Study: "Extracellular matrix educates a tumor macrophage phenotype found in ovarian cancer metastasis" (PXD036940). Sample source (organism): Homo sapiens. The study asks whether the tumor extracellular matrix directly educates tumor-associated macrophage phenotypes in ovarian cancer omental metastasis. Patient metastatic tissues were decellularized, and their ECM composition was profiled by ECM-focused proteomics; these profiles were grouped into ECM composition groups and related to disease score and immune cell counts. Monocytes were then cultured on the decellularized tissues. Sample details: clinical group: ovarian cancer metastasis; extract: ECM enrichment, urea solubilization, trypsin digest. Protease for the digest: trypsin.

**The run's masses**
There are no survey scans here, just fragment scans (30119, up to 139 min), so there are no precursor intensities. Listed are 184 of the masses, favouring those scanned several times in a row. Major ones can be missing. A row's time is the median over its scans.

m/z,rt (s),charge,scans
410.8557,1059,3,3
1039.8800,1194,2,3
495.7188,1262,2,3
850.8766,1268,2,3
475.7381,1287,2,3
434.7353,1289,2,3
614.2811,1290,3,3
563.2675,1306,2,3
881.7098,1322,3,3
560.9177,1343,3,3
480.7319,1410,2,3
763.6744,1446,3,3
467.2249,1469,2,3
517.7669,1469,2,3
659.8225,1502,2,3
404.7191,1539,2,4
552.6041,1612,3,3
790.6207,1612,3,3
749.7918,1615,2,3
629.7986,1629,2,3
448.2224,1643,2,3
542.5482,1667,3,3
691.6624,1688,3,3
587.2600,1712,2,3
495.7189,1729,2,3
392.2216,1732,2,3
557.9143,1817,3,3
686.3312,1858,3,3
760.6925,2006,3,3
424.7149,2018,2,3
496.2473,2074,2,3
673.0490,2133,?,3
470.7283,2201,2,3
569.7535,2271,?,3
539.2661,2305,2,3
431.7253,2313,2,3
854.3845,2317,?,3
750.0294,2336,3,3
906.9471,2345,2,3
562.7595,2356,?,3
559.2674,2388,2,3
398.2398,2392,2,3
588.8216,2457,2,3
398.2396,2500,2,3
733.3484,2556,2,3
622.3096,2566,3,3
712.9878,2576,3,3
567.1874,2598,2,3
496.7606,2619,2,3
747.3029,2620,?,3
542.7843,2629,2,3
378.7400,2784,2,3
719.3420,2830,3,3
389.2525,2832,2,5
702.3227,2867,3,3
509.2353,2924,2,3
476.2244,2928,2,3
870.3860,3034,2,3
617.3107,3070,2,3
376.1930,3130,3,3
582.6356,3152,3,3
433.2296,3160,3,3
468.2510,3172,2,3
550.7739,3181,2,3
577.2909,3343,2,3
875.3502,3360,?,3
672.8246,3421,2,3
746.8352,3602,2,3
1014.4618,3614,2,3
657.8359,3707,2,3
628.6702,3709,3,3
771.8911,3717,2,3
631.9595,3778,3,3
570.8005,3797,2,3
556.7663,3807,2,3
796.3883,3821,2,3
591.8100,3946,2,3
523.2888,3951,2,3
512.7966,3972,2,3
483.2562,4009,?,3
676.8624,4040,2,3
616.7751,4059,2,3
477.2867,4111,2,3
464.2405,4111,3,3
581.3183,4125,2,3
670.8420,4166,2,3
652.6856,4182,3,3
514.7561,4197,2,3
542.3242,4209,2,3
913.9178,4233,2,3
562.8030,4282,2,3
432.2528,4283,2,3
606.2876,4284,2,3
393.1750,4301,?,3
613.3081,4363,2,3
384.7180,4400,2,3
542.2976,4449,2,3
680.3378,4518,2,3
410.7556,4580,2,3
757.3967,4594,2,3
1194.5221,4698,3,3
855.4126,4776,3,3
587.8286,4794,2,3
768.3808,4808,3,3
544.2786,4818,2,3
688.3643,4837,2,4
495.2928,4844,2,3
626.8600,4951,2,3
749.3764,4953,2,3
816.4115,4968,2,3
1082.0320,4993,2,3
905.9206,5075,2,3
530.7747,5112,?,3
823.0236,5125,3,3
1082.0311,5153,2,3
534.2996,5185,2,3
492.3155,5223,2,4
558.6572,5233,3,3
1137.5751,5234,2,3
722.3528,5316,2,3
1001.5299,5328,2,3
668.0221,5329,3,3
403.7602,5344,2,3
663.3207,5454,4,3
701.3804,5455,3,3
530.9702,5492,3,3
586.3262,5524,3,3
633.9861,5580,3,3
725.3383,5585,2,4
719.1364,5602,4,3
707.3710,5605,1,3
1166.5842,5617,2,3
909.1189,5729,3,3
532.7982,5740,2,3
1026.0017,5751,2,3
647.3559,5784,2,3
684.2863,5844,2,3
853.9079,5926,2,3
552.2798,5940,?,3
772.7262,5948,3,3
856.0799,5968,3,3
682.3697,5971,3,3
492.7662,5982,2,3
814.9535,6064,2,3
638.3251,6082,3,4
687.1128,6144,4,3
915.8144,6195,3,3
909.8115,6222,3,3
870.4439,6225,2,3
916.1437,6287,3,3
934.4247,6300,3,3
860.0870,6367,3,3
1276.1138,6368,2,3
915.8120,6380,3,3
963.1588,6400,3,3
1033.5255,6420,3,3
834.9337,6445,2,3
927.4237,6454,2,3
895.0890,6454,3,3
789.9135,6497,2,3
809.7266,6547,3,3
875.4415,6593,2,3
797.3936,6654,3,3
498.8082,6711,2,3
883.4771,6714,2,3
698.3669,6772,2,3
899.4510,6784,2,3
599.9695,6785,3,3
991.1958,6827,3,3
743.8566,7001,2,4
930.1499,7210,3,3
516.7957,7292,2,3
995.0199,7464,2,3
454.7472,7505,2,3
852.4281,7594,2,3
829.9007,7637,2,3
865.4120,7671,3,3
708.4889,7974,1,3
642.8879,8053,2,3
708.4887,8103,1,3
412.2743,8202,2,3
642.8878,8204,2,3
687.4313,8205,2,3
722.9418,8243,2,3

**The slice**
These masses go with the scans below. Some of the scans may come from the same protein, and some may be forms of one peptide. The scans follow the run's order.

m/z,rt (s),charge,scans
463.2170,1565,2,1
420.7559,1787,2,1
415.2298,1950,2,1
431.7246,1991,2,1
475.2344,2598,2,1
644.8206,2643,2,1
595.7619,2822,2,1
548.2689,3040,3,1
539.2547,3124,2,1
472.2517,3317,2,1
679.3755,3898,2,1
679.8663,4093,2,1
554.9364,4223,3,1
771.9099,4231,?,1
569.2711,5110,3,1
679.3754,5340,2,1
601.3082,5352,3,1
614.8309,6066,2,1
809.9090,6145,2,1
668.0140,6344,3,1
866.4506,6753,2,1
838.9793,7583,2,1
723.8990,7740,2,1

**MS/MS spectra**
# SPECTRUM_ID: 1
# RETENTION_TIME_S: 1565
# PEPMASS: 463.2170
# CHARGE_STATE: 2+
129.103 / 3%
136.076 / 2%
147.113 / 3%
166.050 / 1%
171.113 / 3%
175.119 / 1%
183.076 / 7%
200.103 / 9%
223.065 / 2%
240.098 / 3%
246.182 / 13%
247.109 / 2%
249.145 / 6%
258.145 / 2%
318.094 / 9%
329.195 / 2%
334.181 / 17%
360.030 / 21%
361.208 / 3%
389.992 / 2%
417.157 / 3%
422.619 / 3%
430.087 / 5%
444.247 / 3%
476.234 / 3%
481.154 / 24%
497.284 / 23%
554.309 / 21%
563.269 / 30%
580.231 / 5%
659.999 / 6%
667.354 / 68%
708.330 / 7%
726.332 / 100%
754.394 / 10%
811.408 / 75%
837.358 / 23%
Fragment matches:
m/z 129.103: y1-H2O+
m/z 136.076: imm(Y)
m/z 147.113: y1+
m/z 183.076: b2-NH3+
m/z 200.103: b2+
m/z 246.182: y2+
m/z 318.094: SDD internal
m/z 361.208: y3+
m/z 476.234: y4+
m/z 481.154: YSDD internal
m/z 563.269: y5+
m/z 726.332: y6+
m/z 837.358: y7-NH3+
Top candidate: AQYSDDVK - high, 99%
From: Collagen alpha-3(VI) chain (COL6A3, P12111)

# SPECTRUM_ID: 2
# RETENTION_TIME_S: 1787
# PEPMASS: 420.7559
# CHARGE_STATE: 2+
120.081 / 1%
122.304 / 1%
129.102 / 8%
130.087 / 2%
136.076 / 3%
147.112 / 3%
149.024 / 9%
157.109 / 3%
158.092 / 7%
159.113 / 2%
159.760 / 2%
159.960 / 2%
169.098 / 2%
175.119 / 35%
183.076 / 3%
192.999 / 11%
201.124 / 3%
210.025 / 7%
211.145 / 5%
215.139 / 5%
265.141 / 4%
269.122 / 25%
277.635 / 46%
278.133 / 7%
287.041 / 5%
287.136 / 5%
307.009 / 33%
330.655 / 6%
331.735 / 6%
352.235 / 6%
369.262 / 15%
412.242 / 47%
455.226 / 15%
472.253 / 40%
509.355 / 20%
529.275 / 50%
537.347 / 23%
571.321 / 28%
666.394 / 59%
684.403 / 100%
Fragment matches:
m/z 157.109: y1-H2O+
m/z 158.092: y1-NH3+
m/z 169.098: PA internal
m/z 175.119: y1+
m/z 287.136: y2-NH3+
m/z 352.235: b3-NH3+
m/z 369.262: b3+
m/z 412.242: p-NH3++
m/z 455.226: y4-NH3+
m/z 472.253: y4+
m/z 509.355: a5+
m/z 537.347: b5+
m/z 571.321: y5+
m/z 666.394: b6+
m/z 684.403: y6+
Top candidate: RLVPAER - high, 99%
From: Caveolae-associated protein 1 (CAVIN1, Q6NZI2)

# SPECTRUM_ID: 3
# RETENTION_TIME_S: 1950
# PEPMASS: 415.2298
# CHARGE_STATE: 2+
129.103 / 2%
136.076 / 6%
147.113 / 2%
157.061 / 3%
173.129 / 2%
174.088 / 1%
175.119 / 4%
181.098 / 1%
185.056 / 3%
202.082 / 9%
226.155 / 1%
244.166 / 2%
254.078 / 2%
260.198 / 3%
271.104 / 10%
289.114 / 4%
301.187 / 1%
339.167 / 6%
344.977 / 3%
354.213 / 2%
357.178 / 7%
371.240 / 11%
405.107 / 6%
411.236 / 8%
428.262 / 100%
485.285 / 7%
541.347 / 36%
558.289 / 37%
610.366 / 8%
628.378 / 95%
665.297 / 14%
Fragment matches:
m/z 174.088: a2+
m/z 175.119: y1+
m/z 185.056: b2-NH3+
m/z 202.082: b2+
m/z 271.104: b3-H2O+
m/z 289.114: b3+
m/z 354.213: y3-NH3+
m/z 371.240: y3+
m/z 411.236: y4-NH3+
m/z 428.262: y4+
m/z 541.347: y5+
m/z 610.366: y6-H2O+
m/z 628.378: y6+
Top candidate: SNSIGPVR - high, 99%
From: Nidogen-1 (NID1, P14543)

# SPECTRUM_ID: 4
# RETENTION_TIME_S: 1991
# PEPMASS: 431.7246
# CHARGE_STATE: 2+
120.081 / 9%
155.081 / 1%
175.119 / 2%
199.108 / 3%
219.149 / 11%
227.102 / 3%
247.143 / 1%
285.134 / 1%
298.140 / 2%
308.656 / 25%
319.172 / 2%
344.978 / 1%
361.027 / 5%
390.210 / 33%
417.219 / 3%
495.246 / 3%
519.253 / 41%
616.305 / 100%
Fragment matches:
m/z 120.081: imm(F)
m/z 175.119: y1+
m/z 199.108: PE-CO internal
m/z 219.149: a2+
m/z 227.102: PE internal
m/z 247.143: b2+
m/z 298.140: PEA internal
m/z 308.656: y6++
m/z 319.172: y3+
m/z 390.210: y4+
m/z 519.253: y5+
m/z 616.305: y6+
Top candidate: FVPEAGSR - high, 99%
From: Collagen alpha-3(VI) chain (COL6A3, P12111)

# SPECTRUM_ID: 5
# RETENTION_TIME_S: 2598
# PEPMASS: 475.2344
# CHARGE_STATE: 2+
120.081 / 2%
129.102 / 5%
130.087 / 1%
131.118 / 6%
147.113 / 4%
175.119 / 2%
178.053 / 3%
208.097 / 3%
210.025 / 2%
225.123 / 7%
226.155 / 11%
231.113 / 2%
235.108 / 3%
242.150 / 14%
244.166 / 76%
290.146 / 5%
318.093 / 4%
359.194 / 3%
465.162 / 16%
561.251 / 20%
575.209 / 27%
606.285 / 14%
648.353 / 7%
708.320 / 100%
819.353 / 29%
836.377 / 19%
Fragment matches:
m/z 120.081: imm(F)
m/z 129.102: y1-H2O+
m/z 130.087: y1-NH3+
m/z 147.113: y1+
m/z 225.123: b2-NH3+
m/z 226.155: y2-H2O+
m/z 235.108: FS internal
m/z 242.150: b2+
m/z 244.166: y2+
m/z 318.093: SDD internal
m/z 359.194: y3+
m/z 465.162: FSDD internal
m/z 561.251: y5+
m/z 708.320: y6+
m/z 819.353: y7-NH3+
m/z 836.377: y7+
Top candidate: IQFSDDPK - high, 99%
From: Collagen alpha-3(VI) chain (COL6A3, P12111)

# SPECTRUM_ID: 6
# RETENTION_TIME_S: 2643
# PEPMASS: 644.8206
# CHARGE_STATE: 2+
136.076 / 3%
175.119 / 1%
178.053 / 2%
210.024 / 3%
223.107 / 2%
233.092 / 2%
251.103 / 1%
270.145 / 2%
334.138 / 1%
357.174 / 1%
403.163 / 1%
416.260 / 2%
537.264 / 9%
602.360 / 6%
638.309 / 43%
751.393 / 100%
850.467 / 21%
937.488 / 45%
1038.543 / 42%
Fragment matches:
m/z 136.076: imm(Y)
m/z 175.119: y1+
m/z 223.107: a2+
m/z 233.092: b2-H2O+
m/z 251.103: b2+
m/z 334.138: b3-H2O+
m/z 537.264: y5+
m/z 638.309: y6+
m/z 751.393: y7+
m/z 850.467: y8+
m/z 937.488: y9+
m/z 1038.543: y10+
Top candidate: YSTSVITSSSTR - high, 99%
From: Nidogen-1 (NID1, P14543)

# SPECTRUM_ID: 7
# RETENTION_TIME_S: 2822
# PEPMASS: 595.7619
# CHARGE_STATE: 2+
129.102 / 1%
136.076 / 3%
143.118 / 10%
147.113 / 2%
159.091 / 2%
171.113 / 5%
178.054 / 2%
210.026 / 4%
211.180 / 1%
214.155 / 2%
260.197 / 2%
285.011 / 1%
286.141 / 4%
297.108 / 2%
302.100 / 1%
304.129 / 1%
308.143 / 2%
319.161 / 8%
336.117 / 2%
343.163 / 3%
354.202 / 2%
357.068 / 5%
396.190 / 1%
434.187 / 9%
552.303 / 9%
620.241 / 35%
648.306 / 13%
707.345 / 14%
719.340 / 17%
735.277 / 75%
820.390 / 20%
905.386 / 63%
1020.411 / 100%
Fragment matches:
m/z 129.102: y1-H2O+
m/z 143.118: a2+
m/z 147.113: y1+
m/z 171.113: b2+
m/z 286.141: b3+
m/z 302.100: DGE internal
m/z 319.161: y3+
m/z 343.163: b4+
m/z 434.187: y4+
m/z 735.277: y7+
m/z 905.386: y9+
m/z 1020.411: y10+
Top candidate: GLDGLDGEDGDK - high, 99%
From: Collagen alpha-3(VI) chain (COL6A3, P12111)

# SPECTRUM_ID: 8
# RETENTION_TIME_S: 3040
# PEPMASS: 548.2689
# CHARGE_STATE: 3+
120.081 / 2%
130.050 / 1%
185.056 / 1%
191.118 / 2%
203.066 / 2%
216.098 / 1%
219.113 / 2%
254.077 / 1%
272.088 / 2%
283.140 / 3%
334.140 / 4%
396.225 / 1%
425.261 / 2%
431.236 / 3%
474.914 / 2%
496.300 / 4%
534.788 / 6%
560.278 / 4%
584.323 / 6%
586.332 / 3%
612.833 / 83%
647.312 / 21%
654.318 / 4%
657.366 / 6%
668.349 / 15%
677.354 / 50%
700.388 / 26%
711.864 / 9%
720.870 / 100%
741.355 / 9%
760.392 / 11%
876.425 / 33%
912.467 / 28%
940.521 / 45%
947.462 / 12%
Fragment matches:
m/z 120.081: imm(F)
m/z 185.056: b2-H2O+
m/z 191.118: FA-CO internal
m/z 203.066: b2+
m/z 219.113: FA internal
m/z 272.088: b3-H2O+
m/z 425.261: y3+
m/z 496.300: y4+
m/z 534.788: y9++
m/z 584.323: y10++
m/z 612.833: y11++
m/z 668.349: y12-H2O++
m/z 677.354: y12++
m/z 700.388: y6+
m/z 711.864: y13-H2O++
m/z 720.870: y13++
m/z 912.467: y8+
Top candidate: DSSEGVRPDGFAHIR - high, 99%
From: Collagen alpha-3(VI) chain (COL6A3, P12111)

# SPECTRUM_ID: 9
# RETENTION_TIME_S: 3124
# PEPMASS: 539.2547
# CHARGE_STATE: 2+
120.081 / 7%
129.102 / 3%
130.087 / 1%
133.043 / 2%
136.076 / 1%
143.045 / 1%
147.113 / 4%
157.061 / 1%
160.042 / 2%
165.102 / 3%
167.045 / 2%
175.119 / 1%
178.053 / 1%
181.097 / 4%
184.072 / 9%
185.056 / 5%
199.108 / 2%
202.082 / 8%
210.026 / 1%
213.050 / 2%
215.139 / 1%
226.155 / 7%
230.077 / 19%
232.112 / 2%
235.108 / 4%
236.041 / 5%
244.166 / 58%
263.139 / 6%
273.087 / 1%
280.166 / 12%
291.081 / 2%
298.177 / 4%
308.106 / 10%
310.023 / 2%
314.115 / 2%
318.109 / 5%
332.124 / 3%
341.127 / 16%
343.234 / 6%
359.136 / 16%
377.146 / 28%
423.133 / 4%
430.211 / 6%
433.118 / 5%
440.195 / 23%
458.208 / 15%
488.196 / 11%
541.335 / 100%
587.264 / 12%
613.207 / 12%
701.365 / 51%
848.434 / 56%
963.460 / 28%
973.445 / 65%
Fragment matches:
m/z 120.081: imm(F)
m/z 129.102: y1-H2O+
m/z 130.087: y1-NH3+
m/z 133.043: imm(C(cam))
m/z 147.113: y1+
m/z 181.097: PT-H2O internal
m/z 199.108: PT internal
m/z 202.082: a2+
m/z 213.050: b2-NH3+
m/z 226.155: y2-H2O+
m/z 230.077: b2+
m/z 244.166: y2+
m/z 280.166: PTV-H2O internal
m/z 298.177: PTV internal
m/z 308.106: FC(+57.02) internal
m/z 343.234: y3+
m/z 359.136: b3-H2O+
m/z 377.146: b3+
m/z 423.133: DFC(+57.02) internal
m/z 458.208: C(+57.02)PTV internal
m/z 541.335: y5+
m/z 701.365: y6+
m/z 848.434: y7+
m/z 963.460: y8+
Top candidate: NDFC(+57.02)PTVPK - high, 99%
From: Asporin (ASPN, Q9BXN1)

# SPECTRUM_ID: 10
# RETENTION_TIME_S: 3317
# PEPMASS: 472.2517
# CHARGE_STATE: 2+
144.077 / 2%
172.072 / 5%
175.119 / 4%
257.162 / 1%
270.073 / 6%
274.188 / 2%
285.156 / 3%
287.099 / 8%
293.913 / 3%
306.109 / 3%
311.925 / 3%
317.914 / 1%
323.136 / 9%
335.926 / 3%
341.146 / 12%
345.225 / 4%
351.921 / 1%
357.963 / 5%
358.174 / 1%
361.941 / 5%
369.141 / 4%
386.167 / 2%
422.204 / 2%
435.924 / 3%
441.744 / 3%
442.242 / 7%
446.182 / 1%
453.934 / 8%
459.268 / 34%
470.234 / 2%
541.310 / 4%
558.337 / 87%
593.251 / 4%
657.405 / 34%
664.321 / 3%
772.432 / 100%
Fragment matches:
m/z 144.077: a1+
m/z 172.072: b1+
m/z 175.119: y1+
m/z 257.162: y2-NH3+
m/z 270.073: b2-NH3+
m/z 274.188: y2+
m/z 285.156: VNA internal
m/z 287.099: b2+
m/z 345.225: y3+
m/z 358.174: a3+
m/z 369.141: b3-NH3+
m/z 386.167: b3+
m/z 442.242: y4-NH3+
m/z 459.268: y4+
m/z 541.310: y5-NH3+
m/z 558.337: y5+
m/z 657.405: y6+
m/z 772.432: y7+
Top candidate: (+43.01)-QDVVNAVR - fairly high, 85%
From: Collagen alpha-3(VI) chain (COL6A3, P12111)

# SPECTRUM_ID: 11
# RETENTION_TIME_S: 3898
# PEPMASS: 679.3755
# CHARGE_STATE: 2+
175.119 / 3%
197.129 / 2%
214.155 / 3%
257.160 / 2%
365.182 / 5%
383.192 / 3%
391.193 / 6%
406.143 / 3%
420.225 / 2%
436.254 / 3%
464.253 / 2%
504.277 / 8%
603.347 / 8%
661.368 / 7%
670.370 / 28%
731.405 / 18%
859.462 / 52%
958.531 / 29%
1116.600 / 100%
Fragment matches:
m/z 175.119: y1+
m/z 214.155: a2+
m/z 383.192: b4-NH3+
m/z 391.193: y3+
m/z 504.277: y4+
m/z 603.347: y5+
m/z 670.370: p-H2O++
m/z 731.405: y6+
m/z 859.462: y7+
m/z 958.531: y8+
m/z 1116.600: y10+
Top candidate: QLGTVQQVISER - high, 99%
From: Collagen alpha-3(VI) chain (COL6A3, P12111)

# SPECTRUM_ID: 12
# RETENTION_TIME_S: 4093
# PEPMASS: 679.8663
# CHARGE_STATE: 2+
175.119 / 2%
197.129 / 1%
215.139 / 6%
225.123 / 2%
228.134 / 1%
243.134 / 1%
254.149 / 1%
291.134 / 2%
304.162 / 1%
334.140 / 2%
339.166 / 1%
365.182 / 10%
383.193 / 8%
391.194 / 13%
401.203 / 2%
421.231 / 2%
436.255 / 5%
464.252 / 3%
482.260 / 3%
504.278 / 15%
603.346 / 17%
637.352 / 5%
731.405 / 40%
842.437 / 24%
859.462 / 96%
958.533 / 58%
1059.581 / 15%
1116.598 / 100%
Relative to scan 11, this peptide measures about 0.98 Da heavier. Recurring here: that scan's y1+, y3+, y4+, y5+, y6+, y7+, y8+ and y10+.
Fragment matches:
m/z 175.119: y1+
m/z 215.139: a2+
m/z 225.123: b2-H2O+
m/z 228.134: VQ internal
m/z 243.134: b2+
m/z 304.162: y2+
m/z 383.193: b4-H2O+
m/z 391.194: y3+
m/z 401.203: b4+
m/z 421.231: y7-H2O++
m/z 482.260: b5-H2O+
m/z 504.278: y4+
m/z 603.346: y5+
m/z 731.405: y6+
m/z 842.437: y7-NH3+
m/z 859.462: y7+
m/z 958.533: y8+
m/z 1059.581: y9+
m/z 1116.598: y10+
Top candidate: Q(+0.98)LGTVQQVISER - high, 99%
From: Collagen alpha-3(VI) chain (COL6A3, P12111)

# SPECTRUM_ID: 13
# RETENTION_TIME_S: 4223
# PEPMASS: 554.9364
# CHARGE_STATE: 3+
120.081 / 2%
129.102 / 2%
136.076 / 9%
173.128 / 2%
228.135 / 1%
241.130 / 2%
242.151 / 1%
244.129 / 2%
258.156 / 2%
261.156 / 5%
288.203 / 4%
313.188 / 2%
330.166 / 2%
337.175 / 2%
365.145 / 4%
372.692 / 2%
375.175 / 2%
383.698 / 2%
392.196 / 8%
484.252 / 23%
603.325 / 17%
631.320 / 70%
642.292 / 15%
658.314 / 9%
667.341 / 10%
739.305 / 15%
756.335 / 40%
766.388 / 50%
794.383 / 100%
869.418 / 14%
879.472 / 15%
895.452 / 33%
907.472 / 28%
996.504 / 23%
Fragment matches:
m/z 120.081: imm(F)
m/z 129.102: y1-H2O+
m/z 136.076: imm(Y)
m/z 228.135: LN internal
m/z 241.130: b2-NH3+
m/z 244.129: y2-NH3+
m/z 258.156: b2+
m/z 261.156: y2+
m/z 365.145: NSY internal
m/z 392.196: y3+
m/z 484.252: b4+
m/z 603.325: a5+
m/z 631.320: b5+
m/z 642.292: y5+
m/z 739.305: y6-NH3+
m/z 756.335: y6+
m/z 766.388: a6+
m/z 794.383: b6+
m/z 869.418: y7+
m/z 879.472: a7+
m/z 907.472: b7+
Top candidate: TRPEFYLNSYMNK - high, 99%
From: Collagen alpha-3(VI) chain (COL6A3, P12111)
Likely co-fragmented peptide: ITDLYTDLR (2+), giving y2+ 288.203, b3+ 330.166, y5+ 667.341, y7+ 895.452, y8+ 996.504

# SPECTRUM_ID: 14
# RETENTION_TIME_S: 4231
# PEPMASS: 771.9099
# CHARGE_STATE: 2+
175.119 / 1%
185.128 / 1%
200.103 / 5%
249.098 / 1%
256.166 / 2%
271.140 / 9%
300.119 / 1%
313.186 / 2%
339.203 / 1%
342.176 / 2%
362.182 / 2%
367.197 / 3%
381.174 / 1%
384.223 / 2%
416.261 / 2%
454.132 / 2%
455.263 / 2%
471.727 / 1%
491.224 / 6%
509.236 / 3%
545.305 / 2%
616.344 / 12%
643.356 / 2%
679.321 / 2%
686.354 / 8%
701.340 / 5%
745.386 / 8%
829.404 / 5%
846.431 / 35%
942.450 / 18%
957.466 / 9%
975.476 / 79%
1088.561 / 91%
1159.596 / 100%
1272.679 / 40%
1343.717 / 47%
Fragment matches:
m/z 175.119: y1+
m/z 185.128: AL internal
m/z 200.103: b2+
m/z 256.166: ALA internal
m/z 271.140: b3+
m/z 313.186: QAL internal
m/z 367.197: b4-NH3+
m/z 384.223: b4+
m/z 416.261: y3+
m/z 455.263: b5+
m/z 545.305: y4+
m/z 616.344: y5+
m/z 745.386: y6+
m/z 829.404: y7-NH3+
m/z 846.431: y7+
m/z 957.466: y8-H2O+
m/z 975.476: y8+
m/z 1088.561: y9+
m/z 1159.596: y10+
m/z 1272.679: y11+
m/z 1343.717: y12+
Top candidate: AQALAIETEAELQR - high, 99%
From: Major vault protein (MVP, Q14764)

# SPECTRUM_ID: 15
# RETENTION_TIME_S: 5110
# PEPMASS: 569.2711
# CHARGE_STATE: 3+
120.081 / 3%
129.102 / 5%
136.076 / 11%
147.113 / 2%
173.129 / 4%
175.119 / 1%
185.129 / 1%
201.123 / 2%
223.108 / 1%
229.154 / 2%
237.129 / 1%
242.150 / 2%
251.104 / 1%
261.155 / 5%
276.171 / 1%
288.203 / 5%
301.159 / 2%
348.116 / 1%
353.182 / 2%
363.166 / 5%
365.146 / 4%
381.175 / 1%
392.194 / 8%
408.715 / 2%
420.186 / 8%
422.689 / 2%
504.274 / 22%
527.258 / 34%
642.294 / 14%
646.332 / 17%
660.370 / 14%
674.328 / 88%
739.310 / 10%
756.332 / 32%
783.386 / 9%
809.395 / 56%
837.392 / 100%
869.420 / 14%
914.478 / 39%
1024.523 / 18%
Against scan 13, this peptide measures about 43.00 Da heavier. Shared peaks include that scan's y2+, y3+, y5+, y6+ and y7+. Moved by the same mass: that scan's b2+ to 301.159, b4+ to 527.258, b5+ to 674.328, b6+ to 837.392.
Fragment matches:
m/z 120.081: imm(F)
m/z 129.102: y1-H2O+
m/z 136.076: imm(Y)
m/z 147.113: y1+
m/z 223.108: SY-CO internal
m/z 251.104: SY internal
m/z 261.155: y2+
m/z 301.159: b2+
m/z 365.146: NSY internal
m/z 392.194: y3+
m/z 527.258: b4+
m/z 642.294: y5+
m/z 646.332: a5+
m/z 674.328: b5+
m/z 739.310: y6-NH3+
m/z 756.332: y6+
m/z 809.395: a6+
m/z 837.392: b6+
m/z 869.420: y7+
Top candidate: (+43.01)-TRPEFYLNSYMNK - fairly high, 85%
From: Collagen alpha-3(VI) chain (COL6A3, P12111)

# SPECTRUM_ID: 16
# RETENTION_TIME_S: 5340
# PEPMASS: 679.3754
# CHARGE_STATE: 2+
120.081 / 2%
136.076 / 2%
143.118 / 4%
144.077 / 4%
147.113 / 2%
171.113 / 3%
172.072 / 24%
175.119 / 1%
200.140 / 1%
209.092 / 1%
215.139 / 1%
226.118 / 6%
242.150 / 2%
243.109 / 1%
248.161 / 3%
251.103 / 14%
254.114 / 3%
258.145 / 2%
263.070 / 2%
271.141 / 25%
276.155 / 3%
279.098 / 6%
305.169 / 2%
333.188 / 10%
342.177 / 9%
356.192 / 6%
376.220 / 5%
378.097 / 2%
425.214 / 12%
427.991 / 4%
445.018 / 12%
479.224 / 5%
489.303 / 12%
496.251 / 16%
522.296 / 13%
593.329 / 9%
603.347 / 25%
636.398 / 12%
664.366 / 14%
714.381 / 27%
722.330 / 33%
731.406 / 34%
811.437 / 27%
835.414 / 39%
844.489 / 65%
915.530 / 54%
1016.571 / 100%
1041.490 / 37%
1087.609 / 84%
Fragment matches:
m/z 143.118: VA-CO internal
m/z 144.077: a1+
m/z 147.113: y1+
m/z 171.113: VA internal
m/z 172.072: b1+
m/z 242.150: LQ internal
m/z 243.109: QN internal
m/z 248.161: y2+
m/z 254.114: b2-NH3+
m/z 271.141: b2+
m/z 342.177: b3+
m/z 356.192: LQN internal
m/z 376.220: y3+
m/z 425.214: b4-H2O+
m/z 489.303: y4+
m/z 496.251: b5-H2O+
m/z 603.347: y5+
m/z 714.381: y6-NH3+
m/z 731.406: y6+
m/z 844.489: y7+
m/z 915.530: y8+
m/z 1016.571: y9+
m/z 1087.609: y10+
Top candidate: (+43.01)-QVATALQNLQTK - fairly high, 90%
From: Vinculin (VCL, P18206)

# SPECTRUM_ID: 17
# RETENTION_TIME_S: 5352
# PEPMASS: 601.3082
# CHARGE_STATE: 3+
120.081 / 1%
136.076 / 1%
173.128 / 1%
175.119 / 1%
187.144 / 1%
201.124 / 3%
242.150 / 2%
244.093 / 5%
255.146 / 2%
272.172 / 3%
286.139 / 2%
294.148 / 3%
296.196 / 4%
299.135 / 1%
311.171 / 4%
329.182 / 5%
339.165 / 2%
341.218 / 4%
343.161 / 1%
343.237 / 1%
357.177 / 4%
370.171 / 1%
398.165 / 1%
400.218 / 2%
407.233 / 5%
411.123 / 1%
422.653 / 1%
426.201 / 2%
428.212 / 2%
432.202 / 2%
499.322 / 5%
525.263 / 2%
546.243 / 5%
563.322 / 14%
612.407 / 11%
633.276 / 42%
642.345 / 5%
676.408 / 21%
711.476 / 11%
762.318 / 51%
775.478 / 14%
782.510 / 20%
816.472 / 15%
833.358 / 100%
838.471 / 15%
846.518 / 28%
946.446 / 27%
Fragment matches:
m/z 173.128: a2+
m/z 175.119: y1+
m/z 201.124: b2+
m/z 255.146: y2-NH3+
m/z 272.172: y2+
m/z 296.196: b3-H2O+
m/z 343.161: NDL internal
m/z 432.202: y3+
m/z 546.243: y4+
m/z 633.276: y5+
m/z 642.345: b6+
m/z 762.318: y6+
m/z 833.358: y7+
m/z 838.471: b8-H2O+
m/z 946.446: y8+
Top candidate: LSIVNDLTIAESNC(+57.02)PR - high, 99%
From: Collagen alpha-3(VI) chain (COL6A3, P12111)

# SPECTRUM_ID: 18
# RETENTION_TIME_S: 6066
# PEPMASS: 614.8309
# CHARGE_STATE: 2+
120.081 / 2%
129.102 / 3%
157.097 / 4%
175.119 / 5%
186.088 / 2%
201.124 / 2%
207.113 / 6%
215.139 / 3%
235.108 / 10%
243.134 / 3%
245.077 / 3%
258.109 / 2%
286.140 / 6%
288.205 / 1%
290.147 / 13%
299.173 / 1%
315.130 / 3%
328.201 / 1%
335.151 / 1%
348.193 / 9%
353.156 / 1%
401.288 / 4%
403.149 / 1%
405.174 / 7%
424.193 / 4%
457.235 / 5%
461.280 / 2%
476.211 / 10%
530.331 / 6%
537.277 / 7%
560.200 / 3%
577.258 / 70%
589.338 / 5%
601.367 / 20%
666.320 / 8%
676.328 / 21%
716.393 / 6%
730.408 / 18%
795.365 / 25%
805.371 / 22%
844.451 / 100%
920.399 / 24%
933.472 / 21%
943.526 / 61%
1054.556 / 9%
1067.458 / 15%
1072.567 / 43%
Fragment matches:
m/z 129.102: a1+
m/z 157.097: b1+
m/z 175.119: y1+
m/z 215.139: EL-CO internal
m/z 243.134: EL internal
m/z 286.140: b2+
m/z 288.205: y2+
m/z 315.130: NEA internal
m/z 401.288: y3+
m/z 530.331: y4+
m/z 601.367: y5+
m/z 730.408: y6+
m/z 844.451: y7+
m/z 943.526: y8+
m/z 1072.567: y9+
Top candidate: (+43.01)-LEVNEAELLR - fairly high, 85%
From: Caveolae-associated protein 1 (CAVIN1, Q6NZI2)

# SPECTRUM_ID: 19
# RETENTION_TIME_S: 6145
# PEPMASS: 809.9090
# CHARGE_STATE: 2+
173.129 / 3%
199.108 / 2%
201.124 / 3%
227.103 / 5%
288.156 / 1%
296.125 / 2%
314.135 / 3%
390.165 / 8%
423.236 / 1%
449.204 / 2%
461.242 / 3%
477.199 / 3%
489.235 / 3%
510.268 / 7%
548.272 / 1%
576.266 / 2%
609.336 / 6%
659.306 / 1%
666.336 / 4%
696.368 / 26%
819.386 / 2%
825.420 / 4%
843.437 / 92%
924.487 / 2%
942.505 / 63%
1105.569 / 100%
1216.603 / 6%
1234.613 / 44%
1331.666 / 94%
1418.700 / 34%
Fragment matches:
m/z 173.129: a2+
m/z 199.108: PE-CO internal
m/z 201.124: b2+
m/z 227.103: PE internal
m/z 288.156: b3+
m/z 296.125: SPE-H2O internal
m/z 314.135: SPE internal
m/z 390.165: PEY internal
m/z 423.236: y3+
m/z 477.199: SPEY internal
m/z 489.235: PEYV internal
m/z 510.268: y4+
m/z 609.336: y5+
m/z 659.306: b6-H2O+
m/z 666.336: y11++
m/z 696.368: y6+
m/z 825.420: y7-H2O+
m/z 843.437: y7+
m/z 924.487: y8-H2O+
m/z 942.505: y8+
m/z 1105.569: y9+
m/z 1216.603: y10-H2O+
m/z 1234.613: y10+
m/z 1331.666: y11+
m/z 1418.700: y12+
Top candidate: SLSPEYVFSVSTFR - high, 99%
From: Collagen alpha-3(VI) chain (COL6A3, P12111)

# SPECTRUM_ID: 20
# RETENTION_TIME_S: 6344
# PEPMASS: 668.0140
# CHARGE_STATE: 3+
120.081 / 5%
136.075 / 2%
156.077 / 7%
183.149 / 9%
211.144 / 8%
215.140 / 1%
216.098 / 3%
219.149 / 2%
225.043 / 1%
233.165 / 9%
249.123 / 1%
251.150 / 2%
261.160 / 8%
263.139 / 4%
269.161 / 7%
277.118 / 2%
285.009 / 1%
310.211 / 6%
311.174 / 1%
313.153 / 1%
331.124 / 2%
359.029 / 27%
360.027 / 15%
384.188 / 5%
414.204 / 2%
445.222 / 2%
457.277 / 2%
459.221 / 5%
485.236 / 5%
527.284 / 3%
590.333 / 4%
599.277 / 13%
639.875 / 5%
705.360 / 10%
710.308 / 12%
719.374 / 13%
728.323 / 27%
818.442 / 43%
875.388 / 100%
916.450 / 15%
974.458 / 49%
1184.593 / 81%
Fragment matches:
m/z 120.081: imm(F)
m/z 156.077: y1+
m/z 183.149: PI-CO internal
m/z 211.144: PI internal
m/z 216.098: SQ internal
m/z 233.165: a2+
m/z 249.123: FE-CO internal
m/z 251.150: y2-H2O+
m/z 261.160: b2+
m/z 269.161: y2+
m/z 277.118: FE internal
m/z 310.211: VPI internal
m/z 331.124: NTD internal
m/z 384.188: y3+
m/z 485.236: y4+
m/z 599.277: y5+
m/z 710.308: y6-H2O+
m/z 719.374: b7+
m/z 728.323: y6+
m/z 818.442: b8+
m/z 875.388: y7+
m/z 974.458: y8+
m/z 1184.593: y10+
Top candidate: IFVGSSQVPIVFENTDLH - high, 99%
From: Nidogen-1 (NID1, P14543)

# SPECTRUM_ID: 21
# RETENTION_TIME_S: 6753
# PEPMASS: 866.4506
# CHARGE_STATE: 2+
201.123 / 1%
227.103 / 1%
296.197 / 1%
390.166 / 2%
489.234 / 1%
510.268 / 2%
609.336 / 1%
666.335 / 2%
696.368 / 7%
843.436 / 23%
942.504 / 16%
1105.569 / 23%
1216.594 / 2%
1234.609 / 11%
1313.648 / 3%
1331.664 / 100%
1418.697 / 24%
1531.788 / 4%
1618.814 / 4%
Relative to scan 19, the neutral mass is about 113.08 Da heavier. The peaks in common include scan 19's y6+, y7+, y8+, y9+, y10+, y11+, y11++ and y12+.
Fragment matches:
m/z 201.123: b2+
m/z 227.103: PE internal
m/z 296.197: b3-H2O+
m/z 390.166: PEY internal
m/z 489.234: PEYV internal
m/z 510.268: y4+
m/z 609.336: y5+
m/z 666.335: y11++
m/z 696.368: y6+
m/z 843.436: y7+
m/z 942.504: y8+
m/z 1105.569: y9+
m/z 1216.594: y10-H2O+
m/z 1234.609: y10+
m/z 1313.648: y11-H2O+
m/z 1331.664: y11+
m/z 1418.697: y12+
m/z 1531.788: y13+
m/z 1618.814: y14+
Top candidate: ISLSPEYVFSVSTFR - high, 99%
From: Collagen alpha-3(VI) chain (COL6A3, P12111)

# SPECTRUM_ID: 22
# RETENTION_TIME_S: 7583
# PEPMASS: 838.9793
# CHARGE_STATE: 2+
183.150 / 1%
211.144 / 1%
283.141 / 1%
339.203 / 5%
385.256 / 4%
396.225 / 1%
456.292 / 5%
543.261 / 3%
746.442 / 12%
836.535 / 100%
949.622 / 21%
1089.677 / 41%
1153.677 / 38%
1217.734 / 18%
Fragment matches:
m/z 183.150: PL-CO internal
m/z 211.144: PL internal
m/z 283.141: b3+
m/z 339.203: PLQ internal
m/z 385.256: y3+
m/z 396.225: b4+
m/z 456.292: y4+
m/z 543.261: PLQGM(+15.99) internal
m/z 746.442: y14++
m/z 836.535: y8+
m/z 949.622: y9+
m/z 1089.677: y11-CH4SO+
m/z 1153.677: y11+
m/z 1217.734: y12-CH4SO+
Top candidate: (+43.01)-AAPLQGM(+15.99)LPGLLAPLR - fairly high, 85%
From: Collagen alpha-3(VI) chain (COL6A3, P12111)

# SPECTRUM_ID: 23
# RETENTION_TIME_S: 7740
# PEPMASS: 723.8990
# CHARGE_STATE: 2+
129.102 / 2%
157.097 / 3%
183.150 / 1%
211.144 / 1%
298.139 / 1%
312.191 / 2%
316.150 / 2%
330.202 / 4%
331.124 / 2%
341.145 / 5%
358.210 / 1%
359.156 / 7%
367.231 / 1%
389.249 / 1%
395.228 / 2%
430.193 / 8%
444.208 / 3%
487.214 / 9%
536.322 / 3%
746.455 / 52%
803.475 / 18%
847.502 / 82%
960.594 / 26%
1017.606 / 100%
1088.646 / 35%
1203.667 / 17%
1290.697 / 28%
Fragment matches:
m/z 129.102: a1+
m/z 157.097: b1+
m/z 183.150: PL-CO internal
m/z 211.144: PL internal
m/z 312.191: ITP internal
m/z 331.124: SDAG internal
m/z 341.145: b3-H2O+
m/z 358.210: PLF internal
m/z 359.156: b3+
m/z 389.249: y3+
m/z 430.193: b4+
m/z 487.214: b5+
m/z 536.322: y4+
m/z 746.455: y6+
m/z 847.502: y7+
m/z 960.594: y8+
m/z 1017.606: y9+
m/z 1088.646: y10+
m/z 1203.667: y11+
m/z 1290.697: y12+
Top candidate: (+43.01)-LSDAGITPLFLTR - fairly high, 85%
From: Collagen alpha-3(VI) chain (COL6A3, P12111)

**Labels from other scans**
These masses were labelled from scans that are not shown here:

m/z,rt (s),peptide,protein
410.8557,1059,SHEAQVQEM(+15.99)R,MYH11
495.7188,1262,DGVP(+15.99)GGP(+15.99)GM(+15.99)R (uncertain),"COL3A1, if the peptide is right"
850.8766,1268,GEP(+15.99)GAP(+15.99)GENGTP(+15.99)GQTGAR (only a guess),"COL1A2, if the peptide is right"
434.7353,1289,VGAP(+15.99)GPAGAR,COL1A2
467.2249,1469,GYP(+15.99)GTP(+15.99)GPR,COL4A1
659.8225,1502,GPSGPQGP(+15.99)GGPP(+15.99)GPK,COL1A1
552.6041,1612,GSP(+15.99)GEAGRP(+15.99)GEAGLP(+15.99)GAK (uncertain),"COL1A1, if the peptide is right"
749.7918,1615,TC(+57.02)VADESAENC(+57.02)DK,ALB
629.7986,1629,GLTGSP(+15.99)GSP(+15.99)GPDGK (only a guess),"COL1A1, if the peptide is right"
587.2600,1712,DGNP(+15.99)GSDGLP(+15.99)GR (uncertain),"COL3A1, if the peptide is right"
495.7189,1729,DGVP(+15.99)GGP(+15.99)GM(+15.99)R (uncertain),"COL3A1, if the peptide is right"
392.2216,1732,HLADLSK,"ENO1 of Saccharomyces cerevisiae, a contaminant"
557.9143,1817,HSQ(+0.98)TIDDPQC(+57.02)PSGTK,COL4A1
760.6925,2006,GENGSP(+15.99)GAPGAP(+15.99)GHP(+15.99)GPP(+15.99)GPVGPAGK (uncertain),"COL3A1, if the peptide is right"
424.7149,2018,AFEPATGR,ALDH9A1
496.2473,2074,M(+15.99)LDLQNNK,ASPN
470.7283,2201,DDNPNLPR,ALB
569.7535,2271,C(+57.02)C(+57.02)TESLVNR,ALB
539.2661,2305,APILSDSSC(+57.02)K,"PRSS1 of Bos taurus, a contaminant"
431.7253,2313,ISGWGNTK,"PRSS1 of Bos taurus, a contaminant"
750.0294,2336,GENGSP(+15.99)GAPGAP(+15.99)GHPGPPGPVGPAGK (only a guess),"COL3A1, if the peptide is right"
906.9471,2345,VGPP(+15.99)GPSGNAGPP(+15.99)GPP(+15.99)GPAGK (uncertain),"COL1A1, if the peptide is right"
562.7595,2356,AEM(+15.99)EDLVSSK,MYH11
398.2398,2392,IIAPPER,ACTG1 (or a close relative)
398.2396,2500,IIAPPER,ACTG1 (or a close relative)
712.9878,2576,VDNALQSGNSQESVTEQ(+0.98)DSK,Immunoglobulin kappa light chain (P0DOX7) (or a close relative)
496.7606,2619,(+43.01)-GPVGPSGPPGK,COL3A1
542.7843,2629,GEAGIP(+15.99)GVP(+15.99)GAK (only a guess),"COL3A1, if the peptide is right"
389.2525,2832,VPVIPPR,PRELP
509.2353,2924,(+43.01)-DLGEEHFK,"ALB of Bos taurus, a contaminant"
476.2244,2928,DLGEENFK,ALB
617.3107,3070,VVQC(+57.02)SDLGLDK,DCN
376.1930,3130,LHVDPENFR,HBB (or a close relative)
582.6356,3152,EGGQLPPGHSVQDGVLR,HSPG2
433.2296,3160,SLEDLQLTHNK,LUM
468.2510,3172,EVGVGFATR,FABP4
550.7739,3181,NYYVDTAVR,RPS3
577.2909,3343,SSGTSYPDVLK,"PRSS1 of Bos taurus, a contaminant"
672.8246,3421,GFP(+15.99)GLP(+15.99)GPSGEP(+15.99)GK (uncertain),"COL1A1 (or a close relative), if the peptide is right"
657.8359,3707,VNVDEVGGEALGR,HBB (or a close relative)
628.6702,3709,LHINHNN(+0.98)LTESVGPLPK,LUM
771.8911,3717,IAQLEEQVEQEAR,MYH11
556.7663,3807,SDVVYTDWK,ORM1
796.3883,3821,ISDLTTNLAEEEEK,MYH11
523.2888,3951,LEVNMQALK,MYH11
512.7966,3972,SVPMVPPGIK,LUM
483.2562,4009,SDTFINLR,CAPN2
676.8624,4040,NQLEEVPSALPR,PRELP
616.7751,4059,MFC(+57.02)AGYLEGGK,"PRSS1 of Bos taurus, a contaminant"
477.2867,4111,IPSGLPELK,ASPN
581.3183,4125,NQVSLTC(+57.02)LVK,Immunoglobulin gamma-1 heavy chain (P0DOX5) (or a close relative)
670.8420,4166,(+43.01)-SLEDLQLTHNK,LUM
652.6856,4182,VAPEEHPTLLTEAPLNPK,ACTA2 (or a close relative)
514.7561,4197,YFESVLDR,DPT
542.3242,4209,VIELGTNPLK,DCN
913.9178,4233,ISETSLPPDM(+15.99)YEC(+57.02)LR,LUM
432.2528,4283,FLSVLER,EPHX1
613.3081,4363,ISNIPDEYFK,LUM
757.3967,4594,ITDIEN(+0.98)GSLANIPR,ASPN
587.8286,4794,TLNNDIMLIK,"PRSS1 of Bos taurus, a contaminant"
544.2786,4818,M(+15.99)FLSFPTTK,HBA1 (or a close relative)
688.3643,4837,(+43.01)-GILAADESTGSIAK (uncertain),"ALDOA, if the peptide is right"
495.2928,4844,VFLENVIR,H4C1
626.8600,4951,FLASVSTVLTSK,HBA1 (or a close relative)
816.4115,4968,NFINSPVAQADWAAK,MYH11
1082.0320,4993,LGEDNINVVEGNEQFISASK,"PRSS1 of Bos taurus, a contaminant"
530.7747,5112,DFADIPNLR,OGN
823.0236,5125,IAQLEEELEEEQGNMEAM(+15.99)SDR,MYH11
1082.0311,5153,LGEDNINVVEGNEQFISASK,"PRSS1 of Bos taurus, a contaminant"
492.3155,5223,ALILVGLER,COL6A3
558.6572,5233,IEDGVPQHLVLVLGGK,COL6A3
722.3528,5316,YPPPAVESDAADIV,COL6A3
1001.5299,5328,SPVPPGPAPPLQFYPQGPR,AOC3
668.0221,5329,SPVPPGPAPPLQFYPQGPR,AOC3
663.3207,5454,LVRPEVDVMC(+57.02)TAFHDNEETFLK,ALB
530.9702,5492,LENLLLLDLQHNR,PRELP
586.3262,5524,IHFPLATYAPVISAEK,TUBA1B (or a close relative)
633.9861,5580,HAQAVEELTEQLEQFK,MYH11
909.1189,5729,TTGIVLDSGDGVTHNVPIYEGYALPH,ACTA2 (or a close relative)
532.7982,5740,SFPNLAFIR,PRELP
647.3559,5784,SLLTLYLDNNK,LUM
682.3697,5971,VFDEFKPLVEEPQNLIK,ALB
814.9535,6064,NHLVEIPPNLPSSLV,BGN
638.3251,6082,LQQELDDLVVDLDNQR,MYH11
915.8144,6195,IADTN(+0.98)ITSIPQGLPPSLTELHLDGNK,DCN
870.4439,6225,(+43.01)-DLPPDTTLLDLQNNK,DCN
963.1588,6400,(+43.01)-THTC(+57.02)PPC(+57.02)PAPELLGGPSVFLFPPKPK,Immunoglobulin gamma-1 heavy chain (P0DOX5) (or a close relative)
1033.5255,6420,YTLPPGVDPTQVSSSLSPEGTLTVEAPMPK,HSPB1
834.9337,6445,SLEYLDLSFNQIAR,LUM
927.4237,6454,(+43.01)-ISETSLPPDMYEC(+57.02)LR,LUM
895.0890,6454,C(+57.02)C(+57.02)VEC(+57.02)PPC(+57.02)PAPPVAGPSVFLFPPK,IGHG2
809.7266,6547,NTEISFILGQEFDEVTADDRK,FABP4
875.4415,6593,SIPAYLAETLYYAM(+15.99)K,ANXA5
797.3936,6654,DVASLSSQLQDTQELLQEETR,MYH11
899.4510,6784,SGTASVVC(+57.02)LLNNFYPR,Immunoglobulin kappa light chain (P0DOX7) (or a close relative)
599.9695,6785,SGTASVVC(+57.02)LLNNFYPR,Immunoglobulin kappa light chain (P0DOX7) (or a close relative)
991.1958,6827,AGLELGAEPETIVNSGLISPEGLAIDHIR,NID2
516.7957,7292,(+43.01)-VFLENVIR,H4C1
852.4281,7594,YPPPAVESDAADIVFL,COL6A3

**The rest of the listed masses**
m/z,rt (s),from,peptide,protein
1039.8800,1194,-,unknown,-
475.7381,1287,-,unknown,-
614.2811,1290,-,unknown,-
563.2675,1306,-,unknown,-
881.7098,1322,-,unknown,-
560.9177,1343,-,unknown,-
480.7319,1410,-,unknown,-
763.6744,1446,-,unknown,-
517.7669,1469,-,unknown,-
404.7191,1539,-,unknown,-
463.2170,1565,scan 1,AQYSDDVK,COL6A3
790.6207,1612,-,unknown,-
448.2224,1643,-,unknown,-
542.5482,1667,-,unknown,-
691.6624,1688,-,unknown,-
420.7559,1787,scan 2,RLVPAER,CAVIN1
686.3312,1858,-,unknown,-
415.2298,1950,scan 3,SNSIGPVR,NID1
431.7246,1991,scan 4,FVPEAGSR,COL6A3
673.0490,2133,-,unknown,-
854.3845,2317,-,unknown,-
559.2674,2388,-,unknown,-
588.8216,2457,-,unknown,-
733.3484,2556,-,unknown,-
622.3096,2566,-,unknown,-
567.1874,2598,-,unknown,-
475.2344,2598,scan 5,IQFSDDPK,COL6A3
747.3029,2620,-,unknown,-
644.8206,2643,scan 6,YSTSVITSSSTR,NID1
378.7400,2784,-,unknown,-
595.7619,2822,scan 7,GLDGLDGEDGDK,COL6A3
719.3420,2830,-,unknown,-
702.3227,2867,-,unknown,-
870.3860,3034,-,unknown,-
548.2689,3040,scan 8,DSSEGVRPDGFAHIR,COL6A3
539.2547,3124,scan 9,NDFC(+57.02)PTVPK,ASPN
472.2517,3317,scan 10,(+43.01)-QDVVNAVR,COL6A3
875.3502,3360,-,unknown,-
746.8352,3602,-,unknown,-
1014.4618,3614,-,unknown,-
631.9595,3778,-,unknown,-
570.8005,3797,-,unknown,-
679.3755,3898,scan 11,QLGTVQQVISER,COL6A3
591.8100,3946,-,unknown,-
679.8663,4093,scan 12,Q(+0.98)LGTVQQVISER,COL6A3
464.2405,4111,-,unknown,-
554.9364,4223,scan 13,TRPEFYLNSYMNK,COL6A3
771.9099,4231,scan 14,AQALAIETEAELQR,MVP
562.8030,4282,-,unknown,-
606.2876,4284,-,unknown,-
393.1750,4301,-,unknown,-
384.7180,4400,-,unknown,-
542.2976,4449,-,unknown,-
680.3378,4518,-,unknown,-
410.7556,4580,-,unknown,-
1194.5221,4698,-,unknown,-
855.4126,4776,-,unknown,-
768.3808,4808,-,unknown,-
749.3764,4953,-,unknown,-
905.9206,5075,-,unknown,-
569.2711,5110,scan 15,(+43.01)-TRPEFYLNSYMNK,COL6A3
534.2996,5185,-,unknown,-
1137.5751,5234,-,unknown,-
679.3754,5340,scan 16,(+43.01)-QVATALQNLQTK,VCL
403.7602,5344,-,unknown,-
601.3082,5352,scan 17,LSIVNDLTIAESNC(+57.02)PR,COL6A3
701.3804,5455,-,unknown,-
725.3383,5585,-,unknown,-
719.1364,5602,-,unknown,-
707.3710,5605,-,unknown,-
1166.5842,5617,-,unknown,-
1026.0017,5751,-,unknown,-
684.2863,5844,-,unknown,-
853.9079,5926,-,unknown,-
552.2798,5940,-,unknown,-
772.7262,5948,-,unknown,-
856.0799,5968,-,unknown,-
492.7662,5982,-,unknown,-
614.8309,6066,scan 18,(+43.01)-LEVNEAELLR,CAVIN1
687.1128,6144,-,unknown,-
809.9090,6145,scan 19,SLSPEYVFSVSTFR,COL6A3
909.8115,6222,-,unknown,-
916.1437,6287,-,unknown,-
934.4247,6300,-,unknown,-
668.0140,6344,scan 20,IFVGSSQVPIVFENTDLH,NID1
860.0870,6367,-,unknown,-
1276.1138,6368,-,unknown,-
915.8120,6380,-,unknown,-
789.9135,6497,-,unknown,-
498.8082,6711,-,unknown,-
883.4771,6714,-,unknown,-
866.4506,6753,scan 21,ISLSPEYVFSVSTFR,COL6A3
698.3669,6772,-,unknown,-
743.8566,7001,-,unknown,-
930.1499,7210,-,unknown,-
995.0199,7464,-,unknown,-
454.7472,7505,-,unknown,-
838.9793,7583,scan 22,(+43.01)-AAPLQGM(+15.99)LPGLLAPLR,COL6A3
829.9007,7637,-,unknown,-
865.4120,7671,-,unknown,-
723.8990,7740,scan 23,(+43.01)-LSDAGITPLFLTR,COL6A3
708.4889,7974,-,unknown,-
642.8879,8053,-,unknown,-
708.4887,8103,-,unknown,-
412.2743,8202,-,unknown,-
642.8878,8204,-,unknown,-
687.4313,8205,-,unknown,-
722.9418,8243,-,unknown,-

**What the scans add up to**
- Scans 1, 4, 5, 7, 8, 10, 11, 12, 13, 15, 17, 19, 21, 22 and 23: 13 peptides of Collagen alpha-3(VI) chain (COL6A3, P12111). These scans cover residues 610-625, 878-885, 1076-1096, 1193-1204, 1274-1281, 1381-1395, 1442-1456, 1731-1738, 2110-2121, 2426-2441 and 2533-2545 of its 3177 residues.
- Scans 2 and 18: 2 peptides of Caveolae-associated protein 1 (CAVIN1, Q6NZI2). These scans cover residues 138-147 and 280-286 of its 390 residues.
- Scans 3, 6 and 20: 3 peptides of Nidogen-1 (NID1, P14543). These scans cover residues 442-459, 576-587 and 654-661 of its 1247 residues.